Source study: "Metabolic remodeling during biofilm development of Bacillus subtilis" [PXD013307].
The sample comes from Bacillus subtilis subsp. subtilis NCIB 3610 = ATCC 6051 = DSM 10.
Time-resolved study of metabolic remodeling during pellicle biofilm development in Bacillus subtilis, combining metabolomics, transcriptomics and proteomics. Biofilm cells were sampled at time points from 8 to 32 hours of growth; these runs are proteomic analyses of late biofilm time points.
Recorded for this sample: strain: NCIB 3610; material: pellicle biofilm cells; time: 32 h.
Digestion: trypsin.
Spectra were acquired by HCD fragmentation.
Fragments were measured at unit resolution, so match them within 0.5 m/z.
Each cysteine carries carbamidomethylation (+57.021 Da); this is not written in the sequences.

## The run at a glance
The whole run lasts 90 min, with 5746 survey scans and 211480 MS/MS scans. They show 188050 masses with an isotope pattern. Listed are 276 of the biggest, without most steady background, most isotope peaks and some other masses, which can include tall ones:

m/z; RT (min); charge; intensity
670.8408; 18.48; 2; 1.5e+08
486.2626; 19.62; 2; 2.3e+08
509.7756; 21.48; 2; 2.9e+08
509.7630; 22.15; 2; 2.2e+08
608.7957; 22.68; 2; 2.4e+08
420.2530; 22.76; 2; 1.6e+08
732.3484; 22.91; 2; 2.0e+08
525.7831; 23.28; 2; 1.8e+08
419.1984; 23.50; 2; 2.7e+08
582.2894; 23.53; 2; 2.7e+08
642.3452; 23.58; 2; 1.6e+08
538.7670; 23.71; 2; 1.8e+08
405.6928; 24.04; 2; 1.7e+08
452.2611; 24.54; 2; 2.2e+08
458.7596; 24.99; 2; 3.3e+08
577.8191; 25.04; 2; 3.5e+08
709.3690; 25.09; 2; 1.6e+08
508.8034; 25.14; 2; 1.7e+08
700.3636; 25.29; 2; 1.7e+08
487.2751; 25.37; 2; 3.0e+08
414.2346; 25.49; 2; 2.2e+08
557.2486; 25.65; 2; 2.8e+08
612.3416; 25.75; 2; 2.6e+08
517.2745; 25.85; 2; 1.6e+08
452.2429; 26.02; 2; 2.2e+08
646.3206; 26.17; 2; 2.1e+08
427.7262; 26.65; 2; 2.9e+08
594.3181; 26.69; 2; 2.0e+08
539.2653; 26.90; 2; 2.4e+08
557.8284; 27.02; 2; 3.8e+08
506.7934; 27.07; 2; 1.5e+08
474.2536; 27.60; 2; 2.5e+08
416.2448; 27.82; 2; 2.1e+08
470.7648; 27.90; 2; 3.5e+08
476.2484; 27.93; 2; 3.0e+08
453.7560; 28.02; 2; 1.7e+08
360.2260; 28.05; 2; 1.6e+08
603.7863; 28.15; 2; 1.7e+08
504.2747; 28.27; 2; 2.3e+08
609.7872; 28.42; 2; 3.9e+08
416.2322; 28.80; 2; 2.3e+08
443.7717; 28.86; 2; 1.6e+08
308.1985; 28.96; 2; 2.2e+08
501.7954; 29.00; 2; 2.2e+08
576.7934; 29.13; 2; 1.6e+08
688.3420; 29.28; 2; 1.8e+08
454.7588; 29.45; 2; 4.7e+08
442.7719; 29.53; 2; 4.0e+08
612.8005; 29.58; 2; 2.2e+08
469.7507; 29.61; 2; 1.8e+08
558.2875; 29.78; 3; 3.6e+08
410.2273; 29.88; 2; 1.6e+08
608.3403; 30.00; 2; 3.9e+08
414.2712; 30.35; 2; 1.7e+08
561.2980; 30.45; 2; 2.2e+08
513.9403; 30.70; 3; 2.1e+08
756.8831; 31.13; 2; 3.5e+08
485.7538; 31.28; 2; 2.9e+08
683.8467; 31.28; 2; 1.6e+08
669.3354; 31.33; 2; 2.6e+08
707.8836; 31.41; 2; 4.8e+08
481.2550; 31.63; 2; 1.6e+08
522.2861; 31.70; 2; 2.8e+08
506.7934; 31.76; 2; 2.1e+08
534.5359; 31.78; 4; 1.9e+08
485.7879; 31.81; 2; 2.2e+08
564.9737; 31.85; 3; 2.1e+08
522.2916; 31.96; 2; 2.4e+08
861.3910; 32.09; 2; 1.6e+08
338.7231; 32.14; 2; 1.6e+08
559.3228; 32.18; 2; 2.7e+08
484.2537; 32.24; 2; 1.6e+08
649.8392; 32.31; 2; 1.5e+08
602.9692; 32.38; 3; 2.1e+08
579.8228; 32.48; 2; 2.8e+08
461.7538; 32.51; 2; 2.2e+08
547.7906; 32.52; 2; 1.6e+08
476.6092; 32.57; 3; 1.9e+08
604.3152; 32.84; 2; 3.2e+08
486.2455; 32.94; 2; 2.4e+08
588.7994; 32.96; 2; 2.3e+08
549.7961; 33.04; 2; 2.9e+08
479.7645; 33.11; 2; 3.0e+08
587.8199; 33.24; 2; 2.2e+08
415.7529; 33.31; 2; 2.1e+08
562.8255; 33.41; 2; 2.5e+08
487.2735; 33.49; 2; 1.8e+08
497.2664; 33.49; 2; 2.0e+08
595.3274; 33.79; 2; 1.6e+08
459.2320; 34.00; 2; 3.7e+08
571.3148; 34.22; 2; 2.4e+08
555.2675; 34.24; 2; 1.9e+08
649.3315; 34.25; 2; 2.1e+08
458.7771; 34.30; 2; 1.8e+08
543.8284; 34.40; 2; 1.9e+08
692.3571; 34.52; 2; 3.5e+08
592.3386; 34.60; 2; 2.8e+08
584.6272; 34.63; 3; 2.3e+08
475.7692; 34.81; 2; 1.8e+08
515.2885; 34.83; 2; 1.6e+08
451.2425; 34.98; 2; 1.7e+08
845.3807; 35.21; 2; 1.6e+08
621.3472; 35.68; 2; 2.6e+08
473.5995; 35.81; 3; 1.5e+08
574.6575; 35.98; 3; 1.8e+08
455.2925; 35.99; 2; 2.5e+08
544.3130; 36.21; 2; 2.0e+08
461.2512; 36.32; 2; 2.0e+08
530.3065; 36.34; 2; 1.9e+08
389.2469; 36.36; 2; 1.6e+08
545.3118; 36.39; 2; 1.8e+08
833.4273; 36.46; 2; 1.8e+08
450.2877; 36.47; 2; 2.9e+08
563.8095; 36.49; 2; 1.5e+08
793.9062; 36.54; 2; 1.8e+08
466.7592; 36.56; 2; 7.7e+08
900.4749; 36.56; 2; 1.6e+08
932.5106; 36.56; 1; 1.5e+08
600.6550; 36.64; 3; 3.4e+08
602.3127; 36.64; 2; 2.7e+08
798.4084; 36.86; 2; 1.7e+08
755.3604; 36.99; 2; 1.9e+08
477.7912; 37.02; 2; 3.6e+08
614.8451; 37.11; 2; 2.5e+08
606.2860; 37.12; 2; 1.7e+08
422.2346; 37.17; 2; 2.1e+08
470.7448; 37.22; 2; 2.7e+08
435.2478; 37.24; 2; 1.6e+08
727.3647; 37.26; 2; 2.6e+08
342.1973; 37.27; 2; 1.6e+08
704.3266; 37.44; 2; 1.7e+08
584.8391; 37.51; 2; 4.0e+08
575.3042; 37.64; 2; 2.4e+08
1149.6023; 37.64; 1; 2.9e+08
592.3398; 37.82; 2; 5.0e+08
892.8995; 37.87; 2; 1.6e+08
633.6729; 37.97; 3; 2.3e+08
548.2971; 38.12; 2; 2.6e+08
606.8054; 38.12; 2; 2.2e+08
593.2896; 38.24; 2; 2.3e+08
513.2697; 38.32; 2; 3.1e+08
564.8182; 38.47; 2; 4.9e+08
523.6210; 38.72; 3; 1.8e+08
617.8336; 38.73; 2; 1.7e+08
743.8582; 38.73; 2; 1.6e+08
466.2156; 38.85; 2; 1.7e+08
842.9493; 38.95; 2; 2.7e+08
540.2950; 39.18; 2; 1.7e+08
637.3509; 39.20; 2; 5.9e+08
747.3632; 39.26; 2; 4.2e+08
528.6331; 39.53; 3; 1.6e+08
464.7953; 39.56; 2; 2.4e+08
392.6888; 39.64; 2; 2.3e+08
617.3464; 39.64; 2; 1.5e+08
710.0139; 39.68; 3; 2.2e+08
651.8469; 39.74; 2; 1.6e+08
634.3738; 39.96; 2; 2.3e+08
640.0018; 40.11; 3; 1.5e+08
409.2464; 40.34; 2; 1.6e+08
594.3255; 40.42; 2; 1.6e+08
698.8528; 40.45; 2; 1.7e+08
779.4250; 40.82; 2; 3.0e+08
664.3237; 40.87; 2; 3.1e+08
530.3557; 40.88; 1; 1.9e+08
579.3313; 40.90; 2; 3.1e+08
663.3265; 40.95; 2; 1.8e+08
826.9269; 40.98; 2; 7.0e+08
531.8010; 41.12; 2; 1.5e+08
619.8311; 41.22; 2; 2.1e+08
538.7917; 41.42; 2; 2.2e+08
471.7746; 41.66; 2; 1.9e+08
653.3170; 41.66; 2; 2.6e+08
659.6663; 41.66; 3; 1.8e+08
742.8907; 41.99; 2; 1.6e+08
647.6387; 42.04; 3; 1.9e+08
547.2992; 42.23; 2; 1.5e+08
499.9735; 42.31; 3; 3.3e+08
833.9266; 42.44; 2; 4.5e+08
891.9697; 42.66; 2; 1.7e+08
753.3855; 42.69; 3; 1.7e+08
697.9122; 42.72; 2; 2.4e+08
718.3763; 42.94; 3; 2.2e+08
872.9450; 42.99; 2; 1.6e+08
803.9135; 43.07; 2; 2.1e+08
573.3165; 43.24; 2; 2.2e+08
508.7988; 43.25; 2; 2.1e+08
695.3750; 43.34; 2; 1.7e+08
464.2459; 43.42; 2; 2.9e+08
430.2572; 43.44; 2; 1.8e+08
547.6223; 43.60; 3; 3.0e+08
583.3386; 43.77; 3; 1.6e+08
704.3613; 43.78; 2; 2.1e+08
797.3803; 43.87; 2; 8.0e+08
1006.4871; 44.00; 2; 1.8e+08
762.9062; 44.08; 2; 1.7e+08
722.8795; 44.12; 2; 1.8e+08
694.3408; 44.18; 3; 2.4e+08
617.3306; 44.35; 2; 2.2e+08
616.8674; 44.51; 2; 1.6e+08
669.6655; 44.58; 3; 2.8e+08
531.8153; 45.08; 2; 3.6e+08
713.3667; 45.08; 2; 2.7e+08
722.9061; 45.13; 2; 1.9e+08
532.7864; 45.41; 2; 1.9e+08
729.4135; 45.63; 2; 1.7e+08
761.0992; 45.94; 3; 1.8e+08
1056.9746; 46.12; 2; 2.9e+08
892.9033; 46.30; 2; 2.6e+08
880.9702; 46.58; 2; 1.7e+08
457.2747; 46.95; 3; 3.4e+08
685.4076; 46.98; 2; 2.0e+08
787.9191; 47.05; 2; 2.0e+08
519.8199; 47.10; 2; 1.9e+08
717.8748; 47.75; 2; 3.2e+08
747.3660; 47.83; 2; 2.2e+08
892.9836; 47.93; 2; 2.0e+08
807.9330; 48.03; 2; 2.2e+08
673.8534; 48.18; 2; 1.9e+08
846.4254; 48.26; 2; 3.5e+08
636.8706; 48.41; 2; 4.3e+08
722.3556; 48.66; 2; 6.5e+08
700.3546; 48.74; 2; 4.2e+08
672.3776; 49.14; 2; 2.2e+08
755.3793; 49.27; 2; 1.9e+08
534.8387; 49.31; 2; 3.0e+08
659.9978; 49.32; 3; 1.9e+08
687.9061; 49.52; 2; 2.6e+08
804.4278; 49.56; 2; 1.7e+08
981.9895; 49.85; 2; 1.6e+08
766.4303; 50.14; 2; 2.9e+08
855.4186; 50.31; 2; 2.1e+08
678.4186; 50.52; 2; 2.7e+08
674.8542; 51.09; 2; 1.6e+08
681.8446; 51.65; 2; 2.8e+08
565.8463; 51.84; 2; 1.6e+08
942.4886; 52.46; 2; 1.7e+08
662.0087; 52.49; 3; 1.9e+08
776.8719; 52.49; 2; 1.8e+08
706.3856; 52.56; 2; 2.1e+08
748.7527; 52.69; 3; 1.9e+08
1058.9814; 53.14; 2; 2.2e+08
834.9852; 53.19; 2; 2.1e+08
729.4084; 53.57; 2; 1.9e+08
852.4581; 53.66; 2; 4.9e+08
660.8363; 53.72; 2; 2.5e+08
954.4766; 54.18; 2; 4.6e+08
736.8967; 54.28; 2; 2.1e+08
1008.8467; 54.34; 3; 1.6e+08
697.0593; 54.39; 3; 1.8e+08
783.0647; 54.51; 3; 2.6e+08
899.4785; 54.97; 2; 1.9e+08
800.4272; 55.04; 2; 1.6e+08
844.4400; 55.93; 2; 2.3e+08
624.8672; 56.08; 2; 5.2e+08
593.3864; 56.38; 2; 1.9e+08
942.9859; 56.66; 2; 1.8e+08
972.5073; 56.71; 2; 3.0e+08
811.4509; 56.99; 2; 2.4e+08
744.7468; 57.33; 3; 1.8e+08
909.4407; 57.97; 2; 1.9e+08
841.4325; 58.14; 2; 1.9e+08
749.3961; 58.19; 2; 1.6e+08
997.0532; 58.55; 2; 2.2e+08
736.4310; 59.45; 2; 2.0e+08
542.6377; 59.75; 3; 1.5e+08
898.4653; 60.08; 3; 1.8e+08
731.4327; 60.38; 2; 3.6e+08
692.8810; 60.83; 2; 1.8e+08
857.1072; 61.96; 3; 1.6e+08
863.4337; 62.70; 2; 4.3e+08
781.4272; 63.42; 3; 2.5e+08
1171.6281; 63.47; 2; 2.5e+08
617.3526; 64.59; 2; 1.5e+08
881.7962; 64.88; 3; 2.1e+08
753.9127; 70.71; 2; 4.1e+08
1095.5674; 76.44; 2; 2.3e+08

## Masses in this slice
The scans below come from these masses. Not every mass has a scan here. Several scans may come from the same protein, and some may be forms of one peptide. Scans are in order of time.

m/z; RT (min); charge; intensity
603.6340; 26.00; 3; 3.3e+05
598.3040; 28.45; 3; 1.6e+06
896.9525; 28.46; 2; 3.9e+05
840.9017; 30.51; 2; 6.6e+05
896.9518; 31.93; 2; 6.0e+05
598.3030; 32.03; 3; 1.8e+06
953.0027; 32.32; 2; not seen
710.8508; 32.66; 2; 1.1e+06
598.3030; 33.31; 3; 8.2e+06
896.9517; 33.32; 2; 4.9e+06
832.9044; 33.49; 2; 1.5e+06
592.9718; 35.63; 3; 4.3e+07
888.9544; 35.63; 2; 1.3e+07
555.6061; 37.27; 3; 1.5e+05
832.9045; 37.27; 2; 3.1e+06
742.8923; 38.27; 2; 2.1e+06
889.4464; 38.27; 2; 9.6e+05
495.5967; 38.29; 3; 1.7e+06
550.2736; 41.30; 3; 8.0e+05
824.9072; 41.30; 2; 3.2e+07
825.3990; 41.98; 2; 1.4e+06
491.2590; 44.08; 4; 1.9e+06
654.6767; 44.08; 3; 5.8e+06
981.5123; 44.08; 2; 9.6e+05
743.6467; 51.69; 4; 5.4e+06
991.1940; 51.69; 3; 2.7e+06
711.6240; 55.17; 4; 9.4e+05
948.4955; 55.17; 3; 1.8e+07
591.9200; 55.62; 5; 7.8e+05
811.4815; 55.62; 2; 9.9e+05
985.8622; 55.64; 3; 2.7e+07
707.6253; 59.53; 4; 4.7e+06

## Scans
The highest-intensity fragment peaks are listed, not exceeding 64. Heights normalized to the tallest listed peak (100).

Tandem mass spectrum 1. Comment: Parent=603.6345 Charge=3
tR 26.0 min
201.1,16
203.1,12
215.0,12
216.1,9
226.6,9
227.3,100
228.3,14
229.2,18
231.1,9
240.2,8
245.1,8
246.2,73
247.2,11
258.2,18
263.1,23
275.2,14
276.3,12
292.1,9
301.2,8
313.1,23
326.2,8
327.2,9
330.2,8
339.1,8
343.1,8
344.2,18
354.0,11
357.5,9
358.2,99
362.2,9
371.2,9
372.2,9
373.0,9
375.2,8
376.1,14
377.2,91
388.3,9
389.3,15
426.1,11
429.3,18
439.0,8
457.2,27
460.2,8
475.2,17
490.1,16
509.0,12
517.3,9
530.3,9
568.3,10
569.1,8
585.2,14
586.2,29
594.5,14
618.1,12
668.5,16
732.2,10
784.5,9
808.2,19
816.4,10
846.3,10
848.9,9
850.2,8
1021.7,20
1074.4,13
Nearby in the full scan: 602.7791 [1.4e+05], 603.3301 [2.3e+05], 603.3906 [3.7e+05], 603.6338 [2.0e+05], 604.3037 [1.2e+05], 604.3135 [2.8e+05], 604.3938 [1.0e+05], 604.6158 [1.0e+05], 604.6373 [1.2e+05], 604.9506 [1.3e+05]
Ion assignments: 275.2 y2; 388.3 y3; 517.3 y4; 732.2 y6; 594.5 y10²⁺; 848.9 y14²⁺; 376.1 b3; 475.2 b4; 258.2 y2-NH3; 457.2 b4-H2O; 530.3 b9-H2O²⁺; 201.1 a2
Candidate: IDM[+15.9949]VM[+15.9949]INNNNTELKK - 99%
From: Oligopeptide-binding protein OppA (oppA, P24141)

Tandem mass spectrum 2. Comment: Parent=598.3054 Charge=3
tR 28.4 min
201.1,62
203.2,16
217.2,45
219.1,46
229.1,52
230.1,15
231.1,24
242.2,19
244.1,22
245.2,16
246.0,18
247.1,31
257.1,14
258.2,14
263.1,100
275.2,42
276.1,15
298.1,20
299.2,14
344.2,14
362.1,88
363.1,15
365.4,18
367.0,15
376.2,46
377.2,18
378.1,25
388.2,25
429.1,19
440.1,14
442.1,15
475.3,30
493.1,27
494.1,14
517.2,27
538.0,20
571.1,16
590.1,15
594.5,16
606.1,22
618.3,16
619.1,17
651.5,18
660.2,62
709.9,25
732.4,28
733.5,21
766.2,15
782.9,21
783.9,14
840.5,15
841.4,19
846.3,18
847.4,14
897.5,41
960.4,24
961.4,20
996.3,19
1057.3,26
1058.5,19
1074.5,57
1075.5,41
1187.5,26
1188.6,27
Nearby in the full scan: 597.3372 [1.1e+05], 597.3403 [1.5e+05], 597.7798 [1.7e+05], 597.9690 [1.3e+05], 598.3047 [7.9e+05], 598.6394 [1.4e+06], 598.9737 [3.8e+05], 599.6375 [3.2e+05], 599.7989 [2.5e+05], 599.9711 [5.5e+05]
Relative to scan 1, the neutral mass is about 15.99 Da lighter. The peaks in common include that scan's b3, b4, y2, y3, y4, y6 and y10²⁺. Shifted by that mass, divided by the ion's charge: scan 1's y14²⁺ to 840.5.
Ion assignments: 275.2 y2; 388.2 y3; 517.2 y4; 618.3 y5; 732.4 y6; 846.3 y7; 960.4 y8; 1074.5 y9; 538.0 y9²⁺; 1187.5 y10; 594.5 y10²⁺; 660.2 y11²⁺; 782.9 y13²⁺; 840.5 y14²⁺; 229.1 b2; 376.2 b3; 475.3 b4; 606.1 b5; 258.2 y2-NH3; 201.1 a2; 1075.5 y9 13C
Candidate: IDM[+15.9949]VMINNNNTELKK - 98%
From: Oligopeptide-binding protein OppA (oppA, P24141)

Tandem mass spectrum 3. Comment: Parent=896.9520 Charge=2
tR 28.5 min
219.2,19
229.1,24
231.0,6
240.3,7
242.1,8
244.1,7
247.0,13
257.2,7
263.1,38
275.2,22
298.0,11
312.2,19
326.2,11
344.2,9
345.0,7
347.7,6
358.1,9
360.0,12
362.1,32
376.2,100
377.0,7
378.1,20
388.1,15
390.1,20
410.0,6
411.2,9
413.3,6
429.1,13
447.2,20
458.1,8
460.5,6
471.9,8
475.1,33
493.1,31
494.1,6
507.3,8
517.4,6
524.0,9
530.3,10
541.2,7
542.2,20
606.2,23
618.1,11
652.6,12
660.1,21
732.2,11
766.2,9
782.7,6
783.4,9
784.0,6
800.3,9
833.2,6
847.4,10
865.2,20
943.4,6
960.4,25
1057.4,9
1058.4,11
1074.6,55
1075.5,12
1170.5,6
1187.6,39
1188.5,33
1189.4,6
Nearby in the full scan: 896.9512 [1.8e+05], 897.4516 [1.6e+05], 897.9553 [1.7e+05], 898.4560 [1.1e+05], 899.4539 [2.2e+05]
Same neutral mass as scan 2, in a different charge state and at about the same time. Recurring here: scan 2's y2, y3, y4, y6, y8, y9, y10 and y11²⁺.
Ion assignments: 275.2 y2; 388.1 y3; 517.4 y4; 732.2 y6; 960.4 y8; 1074.6 y9; 1187.6 y10; 660.1 y11²⁺; 229.1 b2; 376.2 b3; 475.1 b4; 606.2 b5; 833.2 b7; 257.2 y2-H2O; 943.4 y8-NH3; 358.1 b3-H2O; 447.2 a4; 1075.5 y9 13C; 1188.5 y10 13C
Candidate: IDM[+15.9949]VMINNNNTELKK - 99%
From: Oligopeptide-binding protein OppA (oppA, P24141)

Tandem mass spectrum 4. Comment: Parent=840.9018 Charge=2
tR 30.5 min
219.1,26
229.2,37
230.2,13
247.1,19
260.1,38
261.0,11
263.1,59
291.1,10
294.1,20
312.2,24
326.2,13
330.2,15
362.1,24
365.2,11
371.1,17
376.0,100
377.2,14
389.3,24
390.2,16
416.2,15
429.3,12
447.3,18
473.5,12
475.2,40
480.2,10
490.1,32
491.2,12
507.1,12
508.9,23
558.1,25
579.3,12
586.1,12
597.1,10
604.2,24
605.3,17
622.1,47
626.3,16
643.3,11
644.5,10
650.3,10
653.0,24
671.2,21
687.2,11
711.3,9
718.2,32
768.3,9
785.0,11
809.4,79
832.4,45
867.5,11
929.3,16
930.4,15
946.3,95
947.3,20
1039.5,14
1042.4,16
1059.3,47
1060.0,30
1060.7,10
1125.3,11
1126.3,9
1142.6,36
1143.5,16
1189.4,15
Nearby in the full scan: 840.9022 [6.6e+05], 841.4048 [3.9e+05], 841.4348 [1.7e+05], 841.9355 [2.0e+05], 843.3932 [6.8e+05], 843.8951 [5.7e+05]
Relative to scan 3, the neutral mass is about 112.10 Da lighter. The peaks in common include scan 3's b2, b3 and b4.
Ion assignments: 260.1 y2; 389.3 y3; 490.1 y4; 718.2 y6; 832.4 y7; 946.3 y8; 1059.3 y9; 229.2 b2; 376.0 b3; 475.2 b4; 622.1 b5; 371.1 y3-H2O; 586.1 y5-H2O; 929.3 y8-NH3; 447.3 a4; 604.2 y5 or b5-H2O; 377.2 b3 13C; 491.2 y4 13C; 947.3 y8 13C
Candidate: IDM[+15.9949]VM[+15.9949]INNNNTELK - 99%
From: Oligopeptide-binding protein OppA (oppA, P24141)

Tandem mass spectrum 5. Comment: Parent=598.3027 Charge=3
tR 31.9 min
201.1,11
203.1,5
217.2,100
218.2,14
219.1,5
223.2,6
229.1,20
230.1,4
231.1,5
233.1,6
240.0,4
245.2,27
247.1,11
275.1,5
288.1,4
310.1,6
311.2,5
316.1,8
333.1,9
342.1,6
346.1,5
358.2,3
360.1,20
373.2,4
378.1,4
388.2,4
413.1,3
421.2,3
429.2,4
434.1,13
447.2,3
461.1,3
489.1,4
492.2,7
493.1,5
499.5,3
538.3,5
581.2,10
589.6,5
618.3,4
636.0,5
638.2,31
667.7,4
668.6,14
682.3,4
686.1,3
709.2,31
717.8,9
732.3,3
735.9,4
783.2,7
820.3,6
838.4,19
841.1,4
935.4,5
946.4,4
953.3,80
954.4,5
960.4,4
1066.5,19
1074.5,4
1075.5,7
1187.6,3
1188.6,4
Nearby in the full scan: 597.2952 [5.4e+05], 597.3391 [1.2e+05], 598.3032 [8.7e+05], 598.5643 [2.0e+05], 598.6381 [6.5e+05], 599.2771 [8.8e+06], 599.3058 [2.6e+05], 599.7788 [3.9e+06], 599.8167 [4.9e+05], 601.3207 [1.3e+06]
Same neutral mass as scan 3, in a different charge state, but 3 min later. A modification may sit on another residue here, which would move the fragments between the two sites. Shared peaks include that scan's b2, y2, y3, y6, y9 and y10.
Ion assignments: 275.1 y2; 388.2 y3; 618.3 y5; 732.3 y6; 1074.5 y9; 1187.6 y10; 717.8 y12²⁺; 229.1 b2; 360.1 b3; 342.1 b3-H2O; 201.1 a2
Candidate: IDMVM[+15.9949]INNNNTELKK - 95%
From: Oligopeptide-binding protein OppA (oppA, P24141)

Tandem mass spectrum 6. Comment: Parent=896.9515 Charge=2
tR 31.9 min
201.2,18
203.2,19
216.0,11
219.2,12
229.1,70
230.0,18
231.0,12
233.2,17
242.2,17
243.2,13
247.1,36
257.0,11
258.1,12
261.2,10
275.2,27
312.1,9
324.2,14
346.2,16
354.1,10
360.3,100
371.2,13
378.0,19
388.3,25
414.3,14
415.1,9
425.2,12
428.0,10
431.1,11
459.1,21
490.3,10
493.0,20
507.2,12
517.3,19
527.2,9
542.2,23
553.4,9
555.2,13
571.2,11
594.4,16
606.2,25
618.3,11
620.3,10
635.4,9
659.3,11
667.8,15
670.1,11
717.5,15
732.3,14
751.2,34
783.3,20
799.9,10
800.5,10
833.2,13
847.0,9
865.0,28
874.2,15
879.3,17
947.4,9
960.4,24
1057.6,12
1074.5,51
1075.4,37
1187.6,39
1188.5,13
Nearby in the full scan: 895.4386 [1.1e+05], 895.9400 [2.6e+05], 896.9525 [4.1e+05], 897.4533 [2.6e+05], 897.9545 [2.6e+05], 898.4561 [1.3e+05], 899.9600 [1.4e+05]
Same precursor as scan 3, but 3 min later. A modification may sit on another residue here, which would move the fragments between the two sites. Recurring here: scan 3's b5, y2, y3, y4, y6, y8, y9 and y10.
Ion assignments: 275.2 y2; 388.3 y3; 517.3 y4; 618.3 y5; 732.3 y6; 960.4 y8; 1074.5 y9; 1187.6 y10; 594.4 y10²⁺; 667.8 y11²⁺; 717.5 y12²⁺; 229.1 b2; 360.3 b3; 459.1 b4; 606.2 b5; 947.4 b8; 371.2 y3-NH3; 201.2 a2; 431.1 a4; 1075.4 y9 13C; 1188.5 y10 13C
Candidate: IDMVM[+15.9949]INNNNTELKK - 99%
From: Oligopeptide-binding protein OppA (oppA, P24141)

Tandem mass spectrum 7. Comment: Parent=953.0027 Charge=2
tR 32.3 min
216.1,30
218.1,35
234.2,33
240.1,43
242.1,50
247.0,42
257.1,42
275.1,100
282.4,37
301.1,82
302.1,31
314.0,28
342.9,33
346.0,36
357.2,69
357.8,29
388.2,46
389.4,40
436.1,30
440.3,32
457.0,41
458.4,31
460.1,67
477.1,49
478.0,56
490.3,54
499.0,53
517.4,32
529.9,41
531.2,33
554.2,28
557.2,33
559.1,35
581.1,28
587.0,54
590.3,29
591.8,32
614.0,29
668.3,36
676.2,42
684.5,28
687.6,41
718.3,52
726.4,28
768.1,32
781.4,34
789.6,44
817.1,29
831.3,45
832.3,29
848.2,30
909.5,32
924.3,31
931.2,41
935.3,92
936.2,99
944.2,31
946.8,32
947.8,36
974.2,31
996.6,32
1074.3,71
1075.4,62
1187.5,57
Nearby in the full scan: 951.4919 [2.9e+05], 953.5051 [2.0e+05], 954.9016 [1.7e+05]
Relative to scan 2, this peptide measures about 112.10 Da heavier. Recurring here: that scan's y2, y3, y9 and y10. Shifted by that mass: scan 2's b5 to 718.3 (b6 here).
Ion assignments: 275.1 y2; 388.2 y3; 1074.3 y9; 1187.5 y10; 242.1 b2; 357.2 b3; 718.3 b6; 831.3 b7; 257.1 y2-H2O; 944.2 precursor-H2O²⁺; 832.3 b7 13C
Candidate: KIDMVMINNNNTELKK - 99%
From: Oligopeptide-binding protein OppA (oppA, P24141)

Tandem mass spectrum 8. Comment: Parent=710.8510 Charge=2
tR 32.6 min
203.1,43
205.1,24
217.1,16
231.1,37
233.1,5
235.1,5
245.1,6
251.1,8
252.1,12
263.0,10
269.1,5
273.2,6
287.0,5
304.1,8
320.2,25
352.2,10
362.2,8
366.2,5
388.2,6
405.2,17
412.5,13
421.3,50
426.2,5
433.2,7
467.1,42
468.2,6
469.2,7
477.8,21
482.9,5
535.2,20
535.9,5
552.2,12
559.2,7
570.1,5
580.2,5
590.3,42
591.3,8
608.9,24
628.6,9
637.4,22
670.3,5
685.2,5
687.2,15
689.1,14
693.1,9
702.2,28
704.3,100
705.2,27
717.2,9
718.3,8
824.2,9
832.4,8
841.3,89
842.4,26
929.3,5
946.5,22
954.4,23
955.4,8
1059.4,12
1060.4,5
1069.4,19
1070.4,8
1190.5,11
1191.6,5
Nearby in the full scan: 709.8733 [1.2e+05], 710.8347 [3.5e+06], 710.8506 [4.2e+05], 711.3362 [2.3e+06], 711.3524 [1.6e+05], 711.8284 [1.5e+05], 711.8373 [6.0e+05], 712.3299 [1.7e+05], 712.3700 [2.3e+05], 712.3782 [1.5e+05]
Relative to scan 4, this peptide measures about 260.10 Da lighter. The peaks in common include scan 4's y7, y8 and y9. Shifted by that mass: scan 4's b5 to 362.2 (b3 here).
Ion assignments: 832.4 y7; 946.5 y8; 1059.4 y9; 1190.5 y10; 231.1 b2; 362.2 b3; 929.3 y8-NH3; 685.2 b6-H2O; 203.1 a2; 1060.4 y9 13C; 1191.6 y10 13C
Candidate: MVMINNNNTELK - 90%
From: Oligopeptide-binding protein OppA (oppA, P24141)

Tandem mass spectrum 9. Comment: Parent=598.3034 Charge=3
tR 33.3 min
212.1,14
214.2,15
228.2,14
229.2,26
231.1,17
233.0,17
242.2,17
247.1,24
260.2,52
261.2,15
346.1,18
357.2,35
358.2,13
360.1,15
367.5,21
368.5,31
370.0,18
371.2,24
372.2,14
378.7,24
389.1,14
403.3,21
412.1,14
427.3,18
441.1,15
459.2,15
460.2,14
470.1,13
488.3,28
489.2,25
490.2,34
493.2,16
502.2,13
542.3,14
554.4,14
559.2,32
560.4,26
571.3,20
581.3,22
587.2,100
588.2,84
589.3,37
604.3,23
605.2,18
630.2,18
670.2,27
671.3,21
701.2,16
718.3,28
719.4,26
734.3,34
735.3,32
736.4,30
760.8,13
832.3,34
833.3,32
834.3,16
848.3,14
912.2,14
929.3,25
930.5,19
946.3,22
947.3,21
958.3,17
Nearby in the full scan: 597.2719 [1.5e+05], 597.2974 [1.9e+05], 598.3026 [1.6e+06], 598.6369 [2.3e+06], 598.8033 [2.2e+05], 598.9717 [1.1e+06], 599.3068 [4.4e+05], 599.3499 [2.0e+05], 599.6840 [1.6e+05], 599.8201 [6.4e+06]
Compared with scan 4, the neutral mass is about 112.10 Da heavier. Shared peaks include scan 4's y2, y3, y4, y6, y7 and y8. Shifted by that mass: scan 4's b3 to 488.3 (b4 here), b4 to 587.2 (b5 here), b5 to 734.3 (b6 here).
Ion assignments: 260.2 y2; 389.1 y3; 490.2 y4; 604.3 y5; 718.3 y6; 832.3 y7; 946.3 y8; 357.2 b3; 488.3 b4; 587.2 b5; 734.3 b6; 371.2 y3-H2O; 214.2 a2; 242.2 b2 or y2-H2O
Candidate: KIDMVM[+15.9949]INNNNTELK - 95%
From: Oligopeptide-binding protein OppA (oppA, P24141)

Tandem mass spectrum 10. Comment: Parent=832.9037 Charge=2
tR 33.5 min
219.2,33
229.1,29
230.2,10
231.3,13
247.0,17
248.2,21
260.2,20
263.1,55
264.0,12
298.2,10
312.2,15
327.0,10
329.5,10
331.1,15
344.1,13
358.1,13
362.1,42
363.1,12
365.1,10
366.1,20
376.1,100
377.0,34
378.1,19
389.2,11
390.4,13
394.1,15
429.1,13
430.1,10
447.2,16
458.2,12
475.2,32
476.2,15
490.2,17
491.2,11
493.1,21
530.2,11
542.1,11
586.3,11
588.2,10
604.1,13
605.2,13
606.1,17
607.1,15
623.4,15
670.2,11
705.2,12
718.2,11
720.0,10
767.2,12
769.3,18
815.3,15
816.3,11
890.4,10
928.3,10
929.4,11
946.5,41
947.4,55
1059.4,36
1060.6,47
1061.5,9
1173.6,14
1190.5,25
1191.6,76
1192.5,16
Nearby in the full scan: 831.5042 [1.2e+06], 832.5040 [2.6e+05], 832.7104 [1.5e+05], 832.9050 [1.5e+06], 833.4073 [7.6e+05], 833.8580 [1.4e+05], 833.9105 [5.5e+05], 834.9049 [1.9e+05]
Compared with scan 4, the neutral mass is about 16.00 Da lighter. The peaks in common include that scan's b3, b4, y2, y3, y4, y6, y8 and y9. Shifted by that mass: that scan's b5 to 606.1.
Ion assignments: 260.2 y2; 389.2 y3; 490.2 y4; 718.2 y6; 946.5 y8; 1059.4 y9; 530.2 y9²⁺; 1190.5 y10; 229.1 b2; 376.1 b3; 475.2 b4; 606.1 b5; 947.4 b8; 586.3 y5-H2O; 358.1 b3-H2O; 588.2 b5-H2O; 447.2 a4; 815.3 b7-H2O or y7-NH3; 929.4 b8-H2O or y8-NH3; 377.0 b3 13C
Candidate: IDM[+15.9949]VMINNNNTELK - 99%
From: Oligopeptide-binding protein OppA (oppA, P24141)

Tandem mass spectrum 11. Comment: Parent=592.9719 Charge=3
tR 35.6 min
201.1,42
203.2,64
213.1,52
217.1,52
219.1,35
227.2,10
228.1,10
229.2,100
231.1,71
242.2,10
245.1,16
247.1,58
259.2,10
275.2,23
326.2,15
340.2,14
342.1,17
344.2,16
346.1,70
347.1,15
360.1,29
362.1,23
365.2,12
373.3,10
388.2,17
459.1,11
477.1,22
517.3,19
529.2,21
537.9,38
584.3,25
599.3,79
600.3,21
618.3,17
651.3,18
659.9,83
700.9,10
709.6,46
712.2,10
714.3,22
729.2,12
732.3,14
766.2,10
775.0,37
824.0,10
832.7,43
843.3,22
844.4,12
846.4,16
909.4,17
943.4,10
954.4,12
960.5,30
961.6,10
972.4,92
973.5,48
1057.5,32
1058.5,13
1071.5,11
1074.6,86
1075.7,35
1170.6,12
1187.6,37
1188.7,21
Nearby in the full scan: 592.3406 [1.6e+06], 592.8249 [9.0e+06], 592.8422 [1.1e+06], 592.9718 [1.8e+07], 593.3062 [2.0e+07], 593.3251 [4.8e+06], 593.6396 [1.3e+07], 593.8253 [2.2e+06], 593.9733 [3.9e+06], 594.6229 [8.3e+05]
Against scan 5, this peptide measures about 15.99 Da lighter. The peaks in common include scan 5's b2, b3, y2, y3, y5, y6, y9 and y10. Moved by the same mass, divided by the ion's charge: scan 5's y12²⁺ to 709.6.
Ion assignments: 275.2 y2; 388.2 y3; 517.3 y4; 259.2 y4²⁺; 618.3 y5; 732.3 y6; 846.4 y7; 960.5 y8; 1074.6 y9; 537.9 y9²⁺; 1187.6 y10; 659.9 y11²⁺; 709.6 y12²⁺; 775.0 y13²⁺; 832.7 y14²⁺; 229.2 b2; 360.1 b3; 459.1 b4; 1170.6 y10-NH3; 342.1 b3-H2O; 201.1 a2; 961.6 y8 13C; 1075.7 y9 13C; 1188.7 y10 13C
Candidate: IDMVMINNNNTELKK - 99%
From: Oligopeptide-binding protein OppA (oppA, P24141)

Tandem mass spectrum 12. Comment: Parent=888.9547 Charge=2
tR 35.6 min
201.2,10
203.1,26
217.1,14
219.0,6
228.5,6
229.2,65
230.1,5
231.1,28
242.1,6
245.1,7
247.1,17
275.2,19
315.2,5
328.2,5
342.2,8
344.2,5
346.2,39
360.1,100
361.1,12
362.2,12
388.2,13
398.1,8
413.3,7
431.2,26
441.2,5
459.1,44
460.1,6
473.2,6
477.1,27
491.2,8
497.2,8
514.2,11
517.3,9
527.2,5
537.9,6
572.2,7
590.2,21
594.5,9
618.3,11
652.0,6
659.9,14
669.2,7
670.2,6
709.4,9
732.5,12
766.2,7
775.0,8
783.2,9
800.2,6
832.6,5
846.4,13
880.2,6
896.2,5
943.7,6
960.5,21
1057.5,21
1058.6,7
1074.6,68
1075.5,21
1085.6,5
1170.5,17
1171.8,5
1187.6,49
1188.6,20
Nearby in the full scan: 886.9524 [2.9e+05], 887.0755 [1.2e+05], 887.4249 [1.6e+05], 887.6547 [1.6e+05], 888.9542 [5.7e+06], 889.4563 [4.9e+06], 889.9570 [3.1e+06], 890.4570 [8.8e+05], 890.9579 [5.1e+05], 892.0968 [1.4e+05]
Same neutral mass as scan 11, in a different charge state and at about the same time. The peaks in common include that scan's y8, y9, y9²⁺, y10, y11²⁺, y12²⁺, y13²⁺ and y14²⁺.
Ion assignments: 275.2 y2; 388.2 y3; 517.3 y4; 618.3 y5; 732.5 y6; 846.4 y7; 960.5 y8; 1074.6 y9; 537.9 y9²⁺; 1187.6 y10; 594.5 y10²⁺; 659.9 y11²⁺; 709.4 y12²⁺; 775.0 y13²⁺; 832.6 y14²⁺; 229.2 b2; 360.1 b3; 459.1 b4; 590.2 b5; 1057.5 y9-NH3; 342.2 b3-H2O; 441.2 b4-H2O; 572.2 b5-H2O; 800.2 b7-NH3; 201.2 a2; 431.2 a4; 361.1 b3 13C; 460.1 b4 13C; 1058.6 y9-NH3 13C; 1075.5 y9 13C; 1188.6 y10 13C
Candidate: IDMVMINNNNTELKK - 99%
From: Oligopeptide-binding protein OppA (oppA, P24141)

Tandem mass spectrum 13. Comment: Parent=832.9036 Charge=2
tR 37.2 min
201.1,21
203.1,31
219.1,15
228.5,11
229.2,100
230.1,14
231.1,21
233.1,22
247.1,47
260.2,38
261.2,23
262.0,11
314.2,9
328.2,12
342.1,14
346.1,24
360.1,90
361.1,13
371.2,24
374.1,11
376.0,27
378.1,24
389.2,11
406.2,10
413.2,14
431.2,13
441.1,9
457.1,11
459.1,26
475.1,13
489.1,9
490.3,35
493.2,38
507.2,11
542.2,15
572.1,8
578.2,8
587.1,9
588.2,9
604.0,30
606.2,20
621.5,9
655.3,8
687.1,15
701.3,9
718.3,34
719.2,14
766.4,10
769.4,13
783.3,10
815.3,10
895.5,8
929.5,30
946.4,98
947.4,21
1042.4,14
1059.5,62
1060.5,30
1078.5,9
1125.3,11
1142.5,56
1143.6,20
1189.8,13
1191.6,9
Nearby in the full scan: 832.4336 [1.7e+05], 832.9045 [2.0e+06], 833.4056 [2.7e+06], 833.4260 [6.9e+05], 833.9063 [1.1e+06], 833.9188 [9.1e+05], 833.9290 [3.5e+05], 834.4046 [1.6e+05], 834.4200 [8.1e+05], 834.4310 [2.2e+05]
The same precursor as scan 10, but 4 min later. A modification may sit on another residue here, which would move the fragments between the two sites. The peaks in common include that scan's b2, b5, y2, y3, y4, y6, y8 and y9.
Ion assignments: 260.2 y2; 389.2 y3; 490.3 y4; 718.3 y6; 946.4 y8; 1059.5 y9; 604.0 y10²⁺; 229.2 b2; 360.1 b3; 459.1 b4; 606.2 b5; 371.2 y3-H2O; 342.1 b3-H2O; 441.1 b4-H2O; 201.1 a2; 431.2 a4; 578.2 a5; 701.3 b6-H2O or y6-NH3; 815.3 b7-H2O or y7-NH3; 361.1 b3 13C; 1060.5 y9 13C
Candidate: IDMVM[+15.9949]INNNNTELK - 98%
From: Oligopeptide-binding protein OppA (oppA, P24141)

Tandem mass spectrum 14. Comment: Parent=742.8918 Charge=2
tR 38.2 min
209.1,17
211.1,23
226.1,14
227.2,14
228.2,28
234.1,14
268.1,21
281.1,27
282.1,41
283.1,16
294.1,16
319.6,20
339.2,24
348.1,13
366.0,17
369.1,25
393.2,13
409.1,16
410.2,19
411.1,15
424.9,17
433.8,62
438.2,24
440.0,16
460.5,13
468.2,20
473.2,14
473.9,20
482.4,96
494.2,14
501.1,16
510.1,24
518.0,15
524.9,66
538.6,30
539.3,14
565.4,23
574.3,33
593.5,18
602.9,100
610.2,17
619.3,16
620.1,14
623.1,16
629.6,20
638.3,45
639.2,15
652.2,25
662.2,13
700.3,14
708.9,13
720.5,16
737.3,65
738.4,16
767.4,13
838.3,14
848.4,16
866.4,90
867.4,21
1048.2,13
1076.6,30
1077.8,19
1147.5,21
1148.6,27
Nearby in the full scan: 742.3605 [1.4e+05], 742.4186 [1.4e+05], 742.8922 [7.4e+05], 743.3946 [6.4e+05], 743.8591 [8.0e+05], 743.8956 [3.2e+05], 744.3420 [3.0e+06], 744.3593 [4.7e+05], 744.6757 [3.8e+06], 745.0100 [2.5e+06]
Ion assignments: 281.1 y2; 409.1 y4; 619.3 y6; 501.1 b5; 638.3 b6; 737.3 b7; 866.4 b8; 433.8 b8²⁺; 482.4 b9²⁺; 1076.6 b10; 1147.5 b11; 574.3 b11²⁺; 602.9 b12²⁺; 226.1 b2-H2O; 848.4 b8-H2O; 610.2 a6; 473.2 a5 or b9-H2O²⁺; 639.2 b6 13C; 738.4 b7 13C; 867.4 b8 13C
Candidate: KDGSLHVEPIAGVY - 99%
From: Oligopeptide-binding protein OppA (oppA, P24141)

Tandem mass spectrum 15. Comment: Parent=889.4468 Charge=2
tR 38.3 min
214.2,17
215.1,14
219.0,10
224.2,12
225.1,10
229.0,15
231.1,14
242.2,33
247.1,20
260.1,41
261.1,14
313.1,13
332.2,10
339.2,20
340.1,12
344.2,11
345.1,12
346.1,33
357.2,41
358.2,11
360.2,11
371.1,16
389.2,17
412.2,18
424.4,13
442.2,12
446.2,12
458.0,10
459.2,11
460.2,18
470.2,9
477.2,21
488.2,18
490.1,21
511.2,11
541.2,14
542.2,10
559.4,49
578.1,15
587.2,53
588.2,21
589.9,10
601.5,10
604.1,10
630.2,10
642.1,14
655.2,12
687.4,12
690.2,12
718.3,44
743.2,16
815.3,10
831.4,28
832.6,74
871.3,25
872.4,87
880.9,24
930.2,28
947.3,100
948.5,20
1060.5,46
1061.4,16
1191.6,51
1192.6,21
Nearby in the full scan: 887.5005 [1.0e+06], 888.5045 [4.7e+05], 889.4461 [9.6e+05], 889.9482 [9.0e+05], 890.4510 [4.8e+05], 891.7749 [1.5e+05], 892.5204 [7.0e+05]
Ion assignments: 260.1 y2; 389.2 y3; 490.1 y4; 832.6 y7; 947.3 y8; 1060.5 y9; 1191.6 y10; 242.2 b2; 357.2 b3; 488.2 b4; 831.4 b7; 371.1 y3-H2O; 815.3 y7-NH3; 224.2 b2-H2O; 339.2 b3-H2O; 470.2 b4-H2O; 214.2 a2; 460.2 a4; 690.2 a6; 718.3 y6 or b6; 358.2 b3 13C; 948.5 y8 13C; 1061.4 y9 13C; 1192.6 y10 13C
Candidate: KIDMVMIN[+0.9840]NNNTELK - 45% or KIDMVMINNN[+0.9840]NTELK - 30% or KIDMVMINN[+0.9840]NNTELK - 10% or KIDMVMINNNN[+0.9840]TELK - 10%
The peaks do not settle the modification site.
From: Oligopeptide-binding protein OppA (oppA, P24141)

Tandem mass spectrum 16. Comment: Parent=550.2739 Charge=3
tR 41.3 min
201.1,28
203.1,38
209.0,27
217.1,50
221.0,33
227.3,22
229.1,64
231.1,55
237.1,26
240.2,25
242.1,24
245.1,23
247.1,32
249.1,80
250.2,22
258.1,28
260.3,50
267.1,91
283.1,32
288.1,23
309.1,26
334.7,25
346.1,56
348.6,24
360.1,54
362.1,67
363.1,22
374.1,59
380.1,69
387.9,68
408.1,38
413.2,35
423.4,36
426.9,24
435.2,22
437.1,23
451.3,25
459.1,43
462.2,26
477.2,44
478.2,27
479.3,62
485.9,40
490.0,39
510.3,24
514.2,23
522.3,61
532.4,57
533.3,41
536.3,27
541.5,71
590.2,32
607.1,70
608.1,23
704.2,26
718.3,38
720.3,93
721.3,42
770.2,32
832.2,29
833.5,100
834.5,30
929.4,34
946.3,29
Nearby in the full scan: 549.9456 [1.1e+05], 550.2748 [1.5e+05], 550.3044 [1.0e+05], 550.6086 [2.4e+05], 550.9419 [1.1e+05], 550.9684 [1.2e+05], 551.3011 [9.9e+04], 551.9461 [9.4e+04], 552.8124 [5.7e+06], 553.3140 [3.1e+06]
Compared with scan 13, this peptide measures about 15.99 Da lighter. Shared peaks include scan 13's b2, b3, b4, y2, y6 and y8. Moved by the same mass: that scan's b5 to 590.2.
Ion assignments: 260.3 y2; 718.3 y6; 832.2 y7; 946.3 y8; 229.1 b2; 360.1 b3; 459.1 b4; 590.2 b5; 242.1 y2-H2O; 514.2 b9-H2O²⁺; 201.1 a2
Candidate: IDMVMINNNNTELK - 90%
From: Oligopeptide-binding protein OppA (oppA, P24141)

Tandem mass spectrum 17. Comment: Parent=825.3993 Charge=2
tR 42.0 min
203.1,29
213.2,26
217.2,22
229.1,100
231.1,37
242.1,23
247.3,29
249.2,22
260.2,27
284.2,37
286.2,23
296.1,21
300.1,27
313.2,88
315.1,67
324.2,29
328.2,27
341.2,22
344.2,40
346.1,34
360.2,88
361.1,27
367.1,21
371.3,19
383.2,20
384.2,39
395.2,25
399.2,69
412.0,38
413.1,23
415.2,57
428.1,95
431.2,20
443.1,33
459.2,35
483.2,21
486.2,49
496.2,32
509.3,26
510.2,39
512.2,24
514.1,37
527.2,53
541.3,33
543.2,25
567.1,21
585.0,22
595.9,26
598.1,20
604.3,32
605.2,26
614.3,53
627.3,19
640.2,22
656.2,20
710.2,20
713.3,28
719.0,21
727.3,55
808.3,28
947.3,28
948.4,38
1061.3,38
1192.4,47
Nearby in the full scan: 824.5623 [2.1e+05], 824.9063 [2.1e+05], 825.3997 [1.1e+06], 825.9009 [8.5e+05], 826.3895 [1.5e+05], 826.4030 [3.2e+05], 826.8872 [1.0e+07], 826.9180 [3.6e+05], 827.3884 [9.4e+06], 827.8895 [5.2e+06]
Ion assignments: 260.2 y2; 604.3 y5; 947.3 y8; 229.1 b2; 360.2 b3; 459.2 b4; 242.1 y2-H2O; 371.3 y3-H2O; 431.2 a4; 361.1 b3 13C
Candidate: IDMVMINNN[+0.9840]NTELK - 50% or IDMVMINNNN[+0.9840]TELK - 10% or IDMVMIN[+0.9840]NNNTELK - 10% or IDMVMINN[+0.9840]NNTELK - 10%
The peaks do not settle the modification site.
From: Oligopeptide-binding protein OppA (oppA, P24141), if the peptide is right

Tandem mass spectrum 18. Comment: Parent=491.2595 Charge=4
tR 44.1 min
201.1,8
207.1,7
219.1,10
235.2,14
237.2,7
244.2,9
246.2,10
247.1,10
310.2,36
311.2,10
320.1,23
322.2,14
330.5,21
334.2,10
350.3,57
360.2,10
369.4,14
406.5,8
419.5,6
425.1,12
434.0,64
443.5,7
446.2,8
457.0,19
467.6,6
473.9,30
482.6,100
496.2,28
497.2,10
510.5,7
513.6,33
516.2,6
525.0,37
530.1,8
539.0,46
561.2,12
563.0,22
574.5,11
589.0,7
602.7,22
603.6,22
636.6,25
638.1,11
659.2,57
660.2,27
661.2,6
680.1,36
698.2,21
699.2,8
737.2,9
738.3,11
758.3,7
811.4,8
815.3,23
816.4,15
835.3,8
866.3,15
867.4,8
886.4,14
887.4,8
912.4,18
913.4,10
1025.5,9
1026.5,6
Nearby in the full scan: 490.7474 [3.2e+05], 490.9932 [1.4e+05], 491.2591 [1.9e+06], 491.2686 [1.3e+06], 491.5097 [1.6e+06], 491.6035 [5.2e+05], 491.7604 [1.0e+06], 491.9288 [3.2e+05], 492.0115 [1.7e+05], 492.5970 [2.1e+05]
Relative to scan 14, the neutral mass is about 477.24 Da heavier. Recurring here: scan 14's b7, b8, b8²⁺, b9²⁺, b11²⁺ and b12²⁺. Shifted by that mass: that scan's y2 to 758.3 (y5 here), y4 to 886.4 (y7 here).
Ion assignments: 310.2 y2; 496.2 y3; 659.2 y4; 758.3 y5; 815.3 y6; 886.4 y7; 244.2 b2; 737.2 b7; 866.3 b8; 434.0 b8²⁺; 482.6 b9²⁺; 539.0 b10²⁺; 574.5 b11²⁺; 602.7 b12²⁺; 497.2 y3 13C; 660.2 y4 13C; 816.4 y6 13C; 867.4 b8 13C; 887.4 y7 13C
Candidate: KDGSLHVEPIAGVYWYK - 99%
From: Oligopeptide-binding protein OppA (oppA, P24141)

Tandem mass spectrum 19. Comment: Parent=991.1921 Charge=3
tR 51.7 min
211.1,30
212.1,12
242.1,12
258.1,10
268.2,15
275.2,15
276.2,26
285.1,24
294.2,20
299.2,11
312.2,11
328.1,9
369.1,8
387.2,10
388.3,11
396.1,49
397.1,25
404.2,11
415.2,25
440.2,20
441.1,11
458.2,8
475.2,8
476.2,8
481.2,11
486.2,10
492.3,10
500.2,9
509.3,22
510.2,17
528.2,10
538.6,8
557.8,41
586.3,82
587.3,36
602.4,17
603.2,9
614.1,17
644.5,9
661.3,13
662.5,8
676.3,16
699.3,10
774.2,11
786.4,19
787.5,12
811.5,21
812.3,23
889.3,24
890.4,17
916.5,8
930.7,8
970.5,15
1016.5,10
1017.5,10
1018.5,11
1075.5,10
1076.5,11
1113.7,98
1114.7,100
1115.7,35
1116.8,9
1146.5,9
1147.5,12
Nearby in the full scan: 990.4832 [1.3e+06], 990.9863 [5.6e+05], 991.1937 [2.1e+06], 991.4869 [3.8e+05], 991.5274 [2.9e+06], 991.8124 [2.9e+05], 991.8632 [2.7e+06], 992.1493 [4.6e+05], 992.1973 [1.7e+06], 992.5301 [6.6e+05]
Ion assignments: 275.2 y2; 388.3 y3; 586.3 y5; 699.3 y6; 786.4 y7; 1016.5 y9; 1113.7 y10; 557.8 y10²⁺; 811.5 y15²⁺; 276.2 b2; 404.2 b3; 475.2 b4; 661.3 b6; 889.3 b8; 1075.5 b9; 1146.5 b10; 602.4 b11²⁺; 258.1 y2-NH3 or b2-H2O; 458.2 b4-NH3 or y8²⁺; 587.3 y5 13C; 787.5 y7 13C; 890.4 b8 13C
Candidate: KFQAGELDWAGM[+15.9949]PLGQLPTESLPTLKK - 99%
From: Oligopeptide-binding protein OppA (oppA, P24141)

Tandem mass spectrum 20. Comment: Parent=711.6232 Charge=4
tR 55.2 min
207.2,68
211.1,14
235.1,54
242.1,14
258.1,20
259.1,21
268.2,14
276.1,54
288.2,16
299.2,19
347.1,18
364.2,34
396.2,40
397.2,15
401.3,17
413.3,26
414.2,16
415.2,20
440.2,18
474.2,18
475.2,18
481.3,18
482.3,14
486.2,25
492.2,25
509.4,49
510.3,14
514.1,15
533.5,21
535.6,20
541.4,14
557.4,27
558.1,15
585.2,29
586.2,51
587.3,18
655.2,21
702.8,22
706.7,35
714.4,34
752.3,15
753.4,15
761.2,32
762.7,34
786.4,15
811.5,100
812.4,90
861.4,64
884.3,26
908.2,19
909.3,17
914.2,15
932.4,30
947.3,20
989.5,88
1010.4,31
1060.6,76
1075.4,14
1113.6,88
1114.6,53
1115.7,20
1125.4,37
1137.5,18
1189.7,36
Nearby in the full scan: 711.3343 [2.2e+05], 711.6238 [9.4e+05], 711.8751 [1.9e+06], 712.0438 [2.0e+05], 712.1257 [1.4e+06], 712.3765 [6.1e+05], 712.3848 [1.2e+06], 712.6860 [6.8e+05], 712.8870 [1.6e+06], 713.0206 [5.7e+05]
Compared with scan 19, this peptide measures about 128.09 Da lighter. Shared peaks include that scan's y5, y7, y10, y10²⁺ and y15²⁺. Moved by the same mass: scan 19's b3 to 276.1 (b2 here), b4 to 347.1 (b3 here), b8 to 761.2 (b7 here), b9 to 947.3 (b8 here).
Ion assignments: 586.2 y5; 786.4 y7; 1113.6 y10; 557.4 y10²⁺; 706.7 y13²⁺; 762.7 y14²⁺; 811.5 y15²⁺; 541.4 y15³⁺; 276.1 b2; 347.1 b3; 761.2 b7; 947.3 b8; 1075.4 b10; 259.1 b2-NH3; 258.1 y2-NH3 or b2-H2O; 587.3 y5 13C; 1114.6 y10 13C
Candidate: FQAGELDWAGM[+15.9949]PLGQLPTESLPTLKK - 90%
From: Oligopeptide-binding protein OppA (oppA, P24141)

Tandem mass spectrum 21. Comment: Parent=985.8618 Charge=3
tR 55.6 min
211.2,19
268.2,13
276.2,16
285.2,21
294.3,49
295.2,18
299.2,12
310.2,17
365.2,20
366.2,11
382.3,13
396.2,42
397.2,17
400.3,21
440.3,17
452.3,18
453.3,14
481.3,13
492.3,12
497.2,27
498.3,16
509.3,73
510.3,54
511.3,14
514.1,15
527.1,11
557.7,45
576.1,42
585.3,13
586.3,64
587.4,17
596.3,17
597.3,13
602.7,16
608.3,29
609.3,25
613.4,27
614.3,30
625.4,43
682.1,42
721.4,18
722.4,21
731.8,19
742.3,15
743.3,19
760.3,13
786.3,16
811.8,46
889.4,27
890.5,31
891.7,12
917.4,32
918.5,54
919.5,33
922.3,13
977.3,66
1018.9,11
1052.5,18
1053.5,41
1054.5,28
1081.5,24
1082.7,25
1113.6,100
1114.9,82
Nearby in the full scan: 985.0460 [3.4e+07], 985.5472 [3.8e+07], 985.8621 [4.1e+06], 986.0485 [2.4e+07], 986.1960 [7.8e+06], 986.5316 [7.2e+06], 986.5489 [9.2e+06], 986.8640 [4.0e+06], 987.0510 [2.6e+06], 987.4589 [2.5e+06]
Against scan 19, the neutral mass is about 15.99 Da lighter. Shared peaks include that scan's b2, b8, y5, y7, y10 and y15²⁺.
Ion assignments: 586.3 y5; 786.3 y7; 1113.6 y10; 811.8 y15²⁺; 585.3 y16³⁺; 276.2 b2; 889.4 b8; 922.3 b17²⁺; 509.3 y14³⁺ or y9²⁺; 587.4 y5 13C
Candidate: KFQAGELDWAGMPLGQLPTESLPTLKK - 90%
From: Oligopeptide-binding protein OppA (oppA, P24141)

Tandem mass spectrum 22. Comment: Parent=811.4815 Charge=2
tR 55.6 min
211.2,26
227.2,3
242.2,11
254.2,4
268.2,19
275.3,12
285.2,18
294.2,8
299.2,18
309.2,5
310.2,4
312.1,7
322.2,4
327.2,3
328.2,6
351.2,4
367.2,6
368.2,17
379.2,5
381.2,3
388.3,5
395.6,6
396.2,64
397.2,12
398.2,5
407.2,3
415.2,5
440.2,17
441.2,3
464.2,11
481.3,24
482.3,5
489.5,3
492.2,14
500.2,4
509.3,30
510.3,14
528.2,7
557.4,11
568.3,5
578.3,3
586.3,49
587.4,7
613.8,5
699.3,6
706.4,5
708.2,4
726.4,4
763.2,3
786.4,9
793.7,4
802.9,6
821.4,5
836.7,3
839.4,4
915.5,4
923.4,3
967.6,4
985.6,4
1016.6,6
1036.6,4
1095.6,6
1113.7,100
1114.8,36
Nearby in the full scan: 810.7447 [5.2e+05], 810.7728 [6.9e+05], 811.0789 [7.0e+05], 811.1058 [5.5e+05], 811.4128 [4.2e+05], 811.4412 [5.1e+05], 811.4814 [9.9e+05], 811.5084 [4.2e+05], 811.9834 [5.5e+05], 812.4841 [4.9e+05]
Relative to scan 21, this peptide measures about 1333.62 Da lighter. The two peak together, so the shorter may have broken off the longer in the ion source. The peaks in common include that scan's y5, y7 and y10.
Ion assignments: 275.3 y2; 388.3 y3; 489.5 y4; 586.3 y5; 699.3 y6; 786.4 y7; 915.5 y8; 1016.6 y9; 1113.7 y10; 557.4 y10²⁺; 211.2 b2; 268.2 b3; 396.2 b4; 509.3 b5; 923.4 b9; 1036.6 b10; 1095.6 y10-H2O; 379.2 b4-NH3; 492.2 b5-NH3; 368.2 a4; 481.3 a5; 578.3 a6; 397.2 b4 13C; 587.4 y5 13C; 1114.8 y10 13C
Candidate: PLGQLPTESLPTLKK - 99%
From: Oligopeptide-binding protein OppA (oppA, P24141)

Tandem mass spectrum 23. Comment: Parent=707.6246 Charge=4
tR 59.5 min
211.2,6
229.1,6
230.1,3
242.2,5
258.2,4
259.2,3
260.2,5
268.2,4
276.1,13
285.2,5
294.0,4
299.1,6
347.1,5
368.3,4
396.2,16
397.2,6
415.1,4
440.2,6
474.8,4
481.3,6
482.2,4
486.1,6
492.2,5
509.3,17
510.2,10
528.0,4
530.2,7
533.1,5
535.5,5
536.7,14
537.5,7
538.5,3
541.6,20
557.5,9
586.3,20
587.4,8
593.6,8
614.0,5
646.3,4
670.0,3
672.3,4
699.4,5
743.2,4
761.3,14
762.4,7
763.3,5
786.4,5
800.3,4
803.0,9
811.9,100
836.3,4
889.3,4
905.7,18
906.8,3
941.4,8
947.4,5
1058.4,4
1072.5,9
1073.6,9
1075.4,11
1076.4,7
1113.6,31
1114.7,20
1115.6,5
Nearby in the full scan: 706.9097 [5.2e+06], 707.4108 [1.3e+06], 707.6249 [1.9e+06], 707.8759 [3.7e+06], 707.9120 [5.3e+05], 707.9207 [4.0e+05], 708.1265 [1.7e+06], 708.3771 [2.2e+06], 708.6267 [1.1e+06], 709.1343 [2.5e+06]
Against scan 20, the neutral mass is about 15.99 Da lighter. Shared peaks include that scan's b8, b10, y5, y7, y10, y10²⁺, y15²⁺ and y15³⁺.
Ion assignments: 586.3 y5; 699.4 y6; 786.4 y7; 1113.6 y10; 557.5 y10²⁺; 811.9 y15²⁺; 541.6 y15³⁺; 905.7 y17²⁺; 941.4 y18²⁺; 276.1 b2; 347.1 b3; 533.1 b5; 646.3 b6; 761.3 b7; 947.4 b8; 1075.4 b10; 1058.4 b10-NH3; 509.3 y14³⁺ or y9²⁺; 587.4 y5 13C; 762.4 b7 13C; 1076.4 b10 13C; 1114.7 y10 13C
Candidate: FQAGELDWAGMPLGQLPTESLPTLKK - 99%
From: Oligopeptide-binding protein OppA (oppA, P24141)

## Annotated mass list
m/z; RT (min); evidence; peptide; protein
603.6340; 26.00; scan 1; IDM[+15.9949]VM[+15.9949]INNNNTELKK; oppA
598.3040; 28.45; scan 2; IDM[+15.9949]VMINNNNTELKK; oppA
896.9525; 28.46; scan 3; IDM[+15.9949]VMINNNNTELKK; oppA
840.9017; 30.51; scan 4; IDM[+15.9949]VM[+15.9949]INNNNTELK; oppA
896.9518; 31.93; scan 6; IDMVM[+15.9949]INNNNTELKK; oppA
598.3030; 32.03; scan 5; IDMVM[+15.9949]INNNNTELKK; oppA
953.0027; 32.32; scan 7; KIDMVMINNNNTELKK; oppA
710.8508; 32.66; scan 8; MVMINNNNTELK; oppA
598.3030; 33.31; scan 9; KIDMVM[+15.9949]INNNNTELK; oppA
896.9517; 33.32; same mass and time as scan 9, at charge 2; KIDMVM[+15.9949]INNNNTELK; oppA
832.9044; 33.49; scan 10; IDM[+15.9949]VMINNNNTELK; oppA
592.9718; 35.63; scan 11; IDMVMINNNNTELKK; oppA
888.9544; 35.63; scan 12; IDMVMINNNNTELKK; oppA
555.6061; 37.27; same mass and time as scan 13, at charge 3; IDMVM[+15.9949]INNNNTELK; oppA
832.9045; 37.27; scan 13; IDMVM[+15.9949]INNNNTELK; oppA
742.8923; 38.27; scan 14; KDGSLHVEPIAGVY; oppA
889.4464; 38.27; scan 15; KIDMVMIN[+0.9840]NNNTELK (site uncertain); oppA
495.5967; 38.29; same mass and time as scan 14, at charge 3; KDGSLHVEPIAGVY; oppA
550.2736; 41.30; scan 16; IDMVMINNNNTELK; oppA
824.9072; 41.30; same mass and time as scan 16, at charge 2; IDMVMINNNNTELK; oppA
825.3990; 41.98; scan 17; IDMVMINNN[+0.9840]NTELK (only a guess); oppA, if the peptide is right
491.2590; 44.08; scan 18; KDGSLHVEPIAGVYWYK; oppA
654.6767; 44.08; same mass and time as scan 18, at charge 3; KDGSLHVEPIAGVYWYK; oppA
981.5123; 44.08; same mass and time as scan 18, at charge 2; KDGSLHVEPIAGVYWYK; oppA
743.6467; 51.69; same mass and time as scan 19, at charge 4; KFQAGELDWAGM[+15.9949]PLGQLPTESLPTLKK; oppA
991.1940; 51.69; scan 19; KFQAGELDWAGM[+15.9949]PLGQLPTESLPTLKK; oppA
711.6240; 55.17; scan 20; FQAGELDWAGM[+15.9949]PLGQLPTESLPTLKK; oppA
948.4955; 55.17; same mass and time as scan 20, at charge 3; FQAGELDWAGM[+15.9949]PLGQLPTESLPTLKK; oppA
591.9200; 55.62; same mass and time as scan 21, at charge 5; KFQAGELDWAGMPLGQLPTESLPTLKK; oppA
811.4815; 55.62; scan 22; PLGQLPTESLPTLKK; oppA
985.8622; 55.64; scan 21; KFQAGELDWAGMPLGQLPTESLPTLKK; oppA
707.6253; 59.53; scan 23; FQAGELDWAGMPLGQLPTESLPTLKK; oppA

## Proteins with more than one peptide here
- Scans 1, 2, 3, 4, 5, 6, 7, 8, 9, 10, 11, 12, 13, 14, 15, 16, 18, 19, 20, 21, 22 and 23: 10 peptides of Oligopeptide-binding protein OppA (oppA, P24141). These scans cover residues 247-304 of its 545 residues. Scan 17 may belong here too.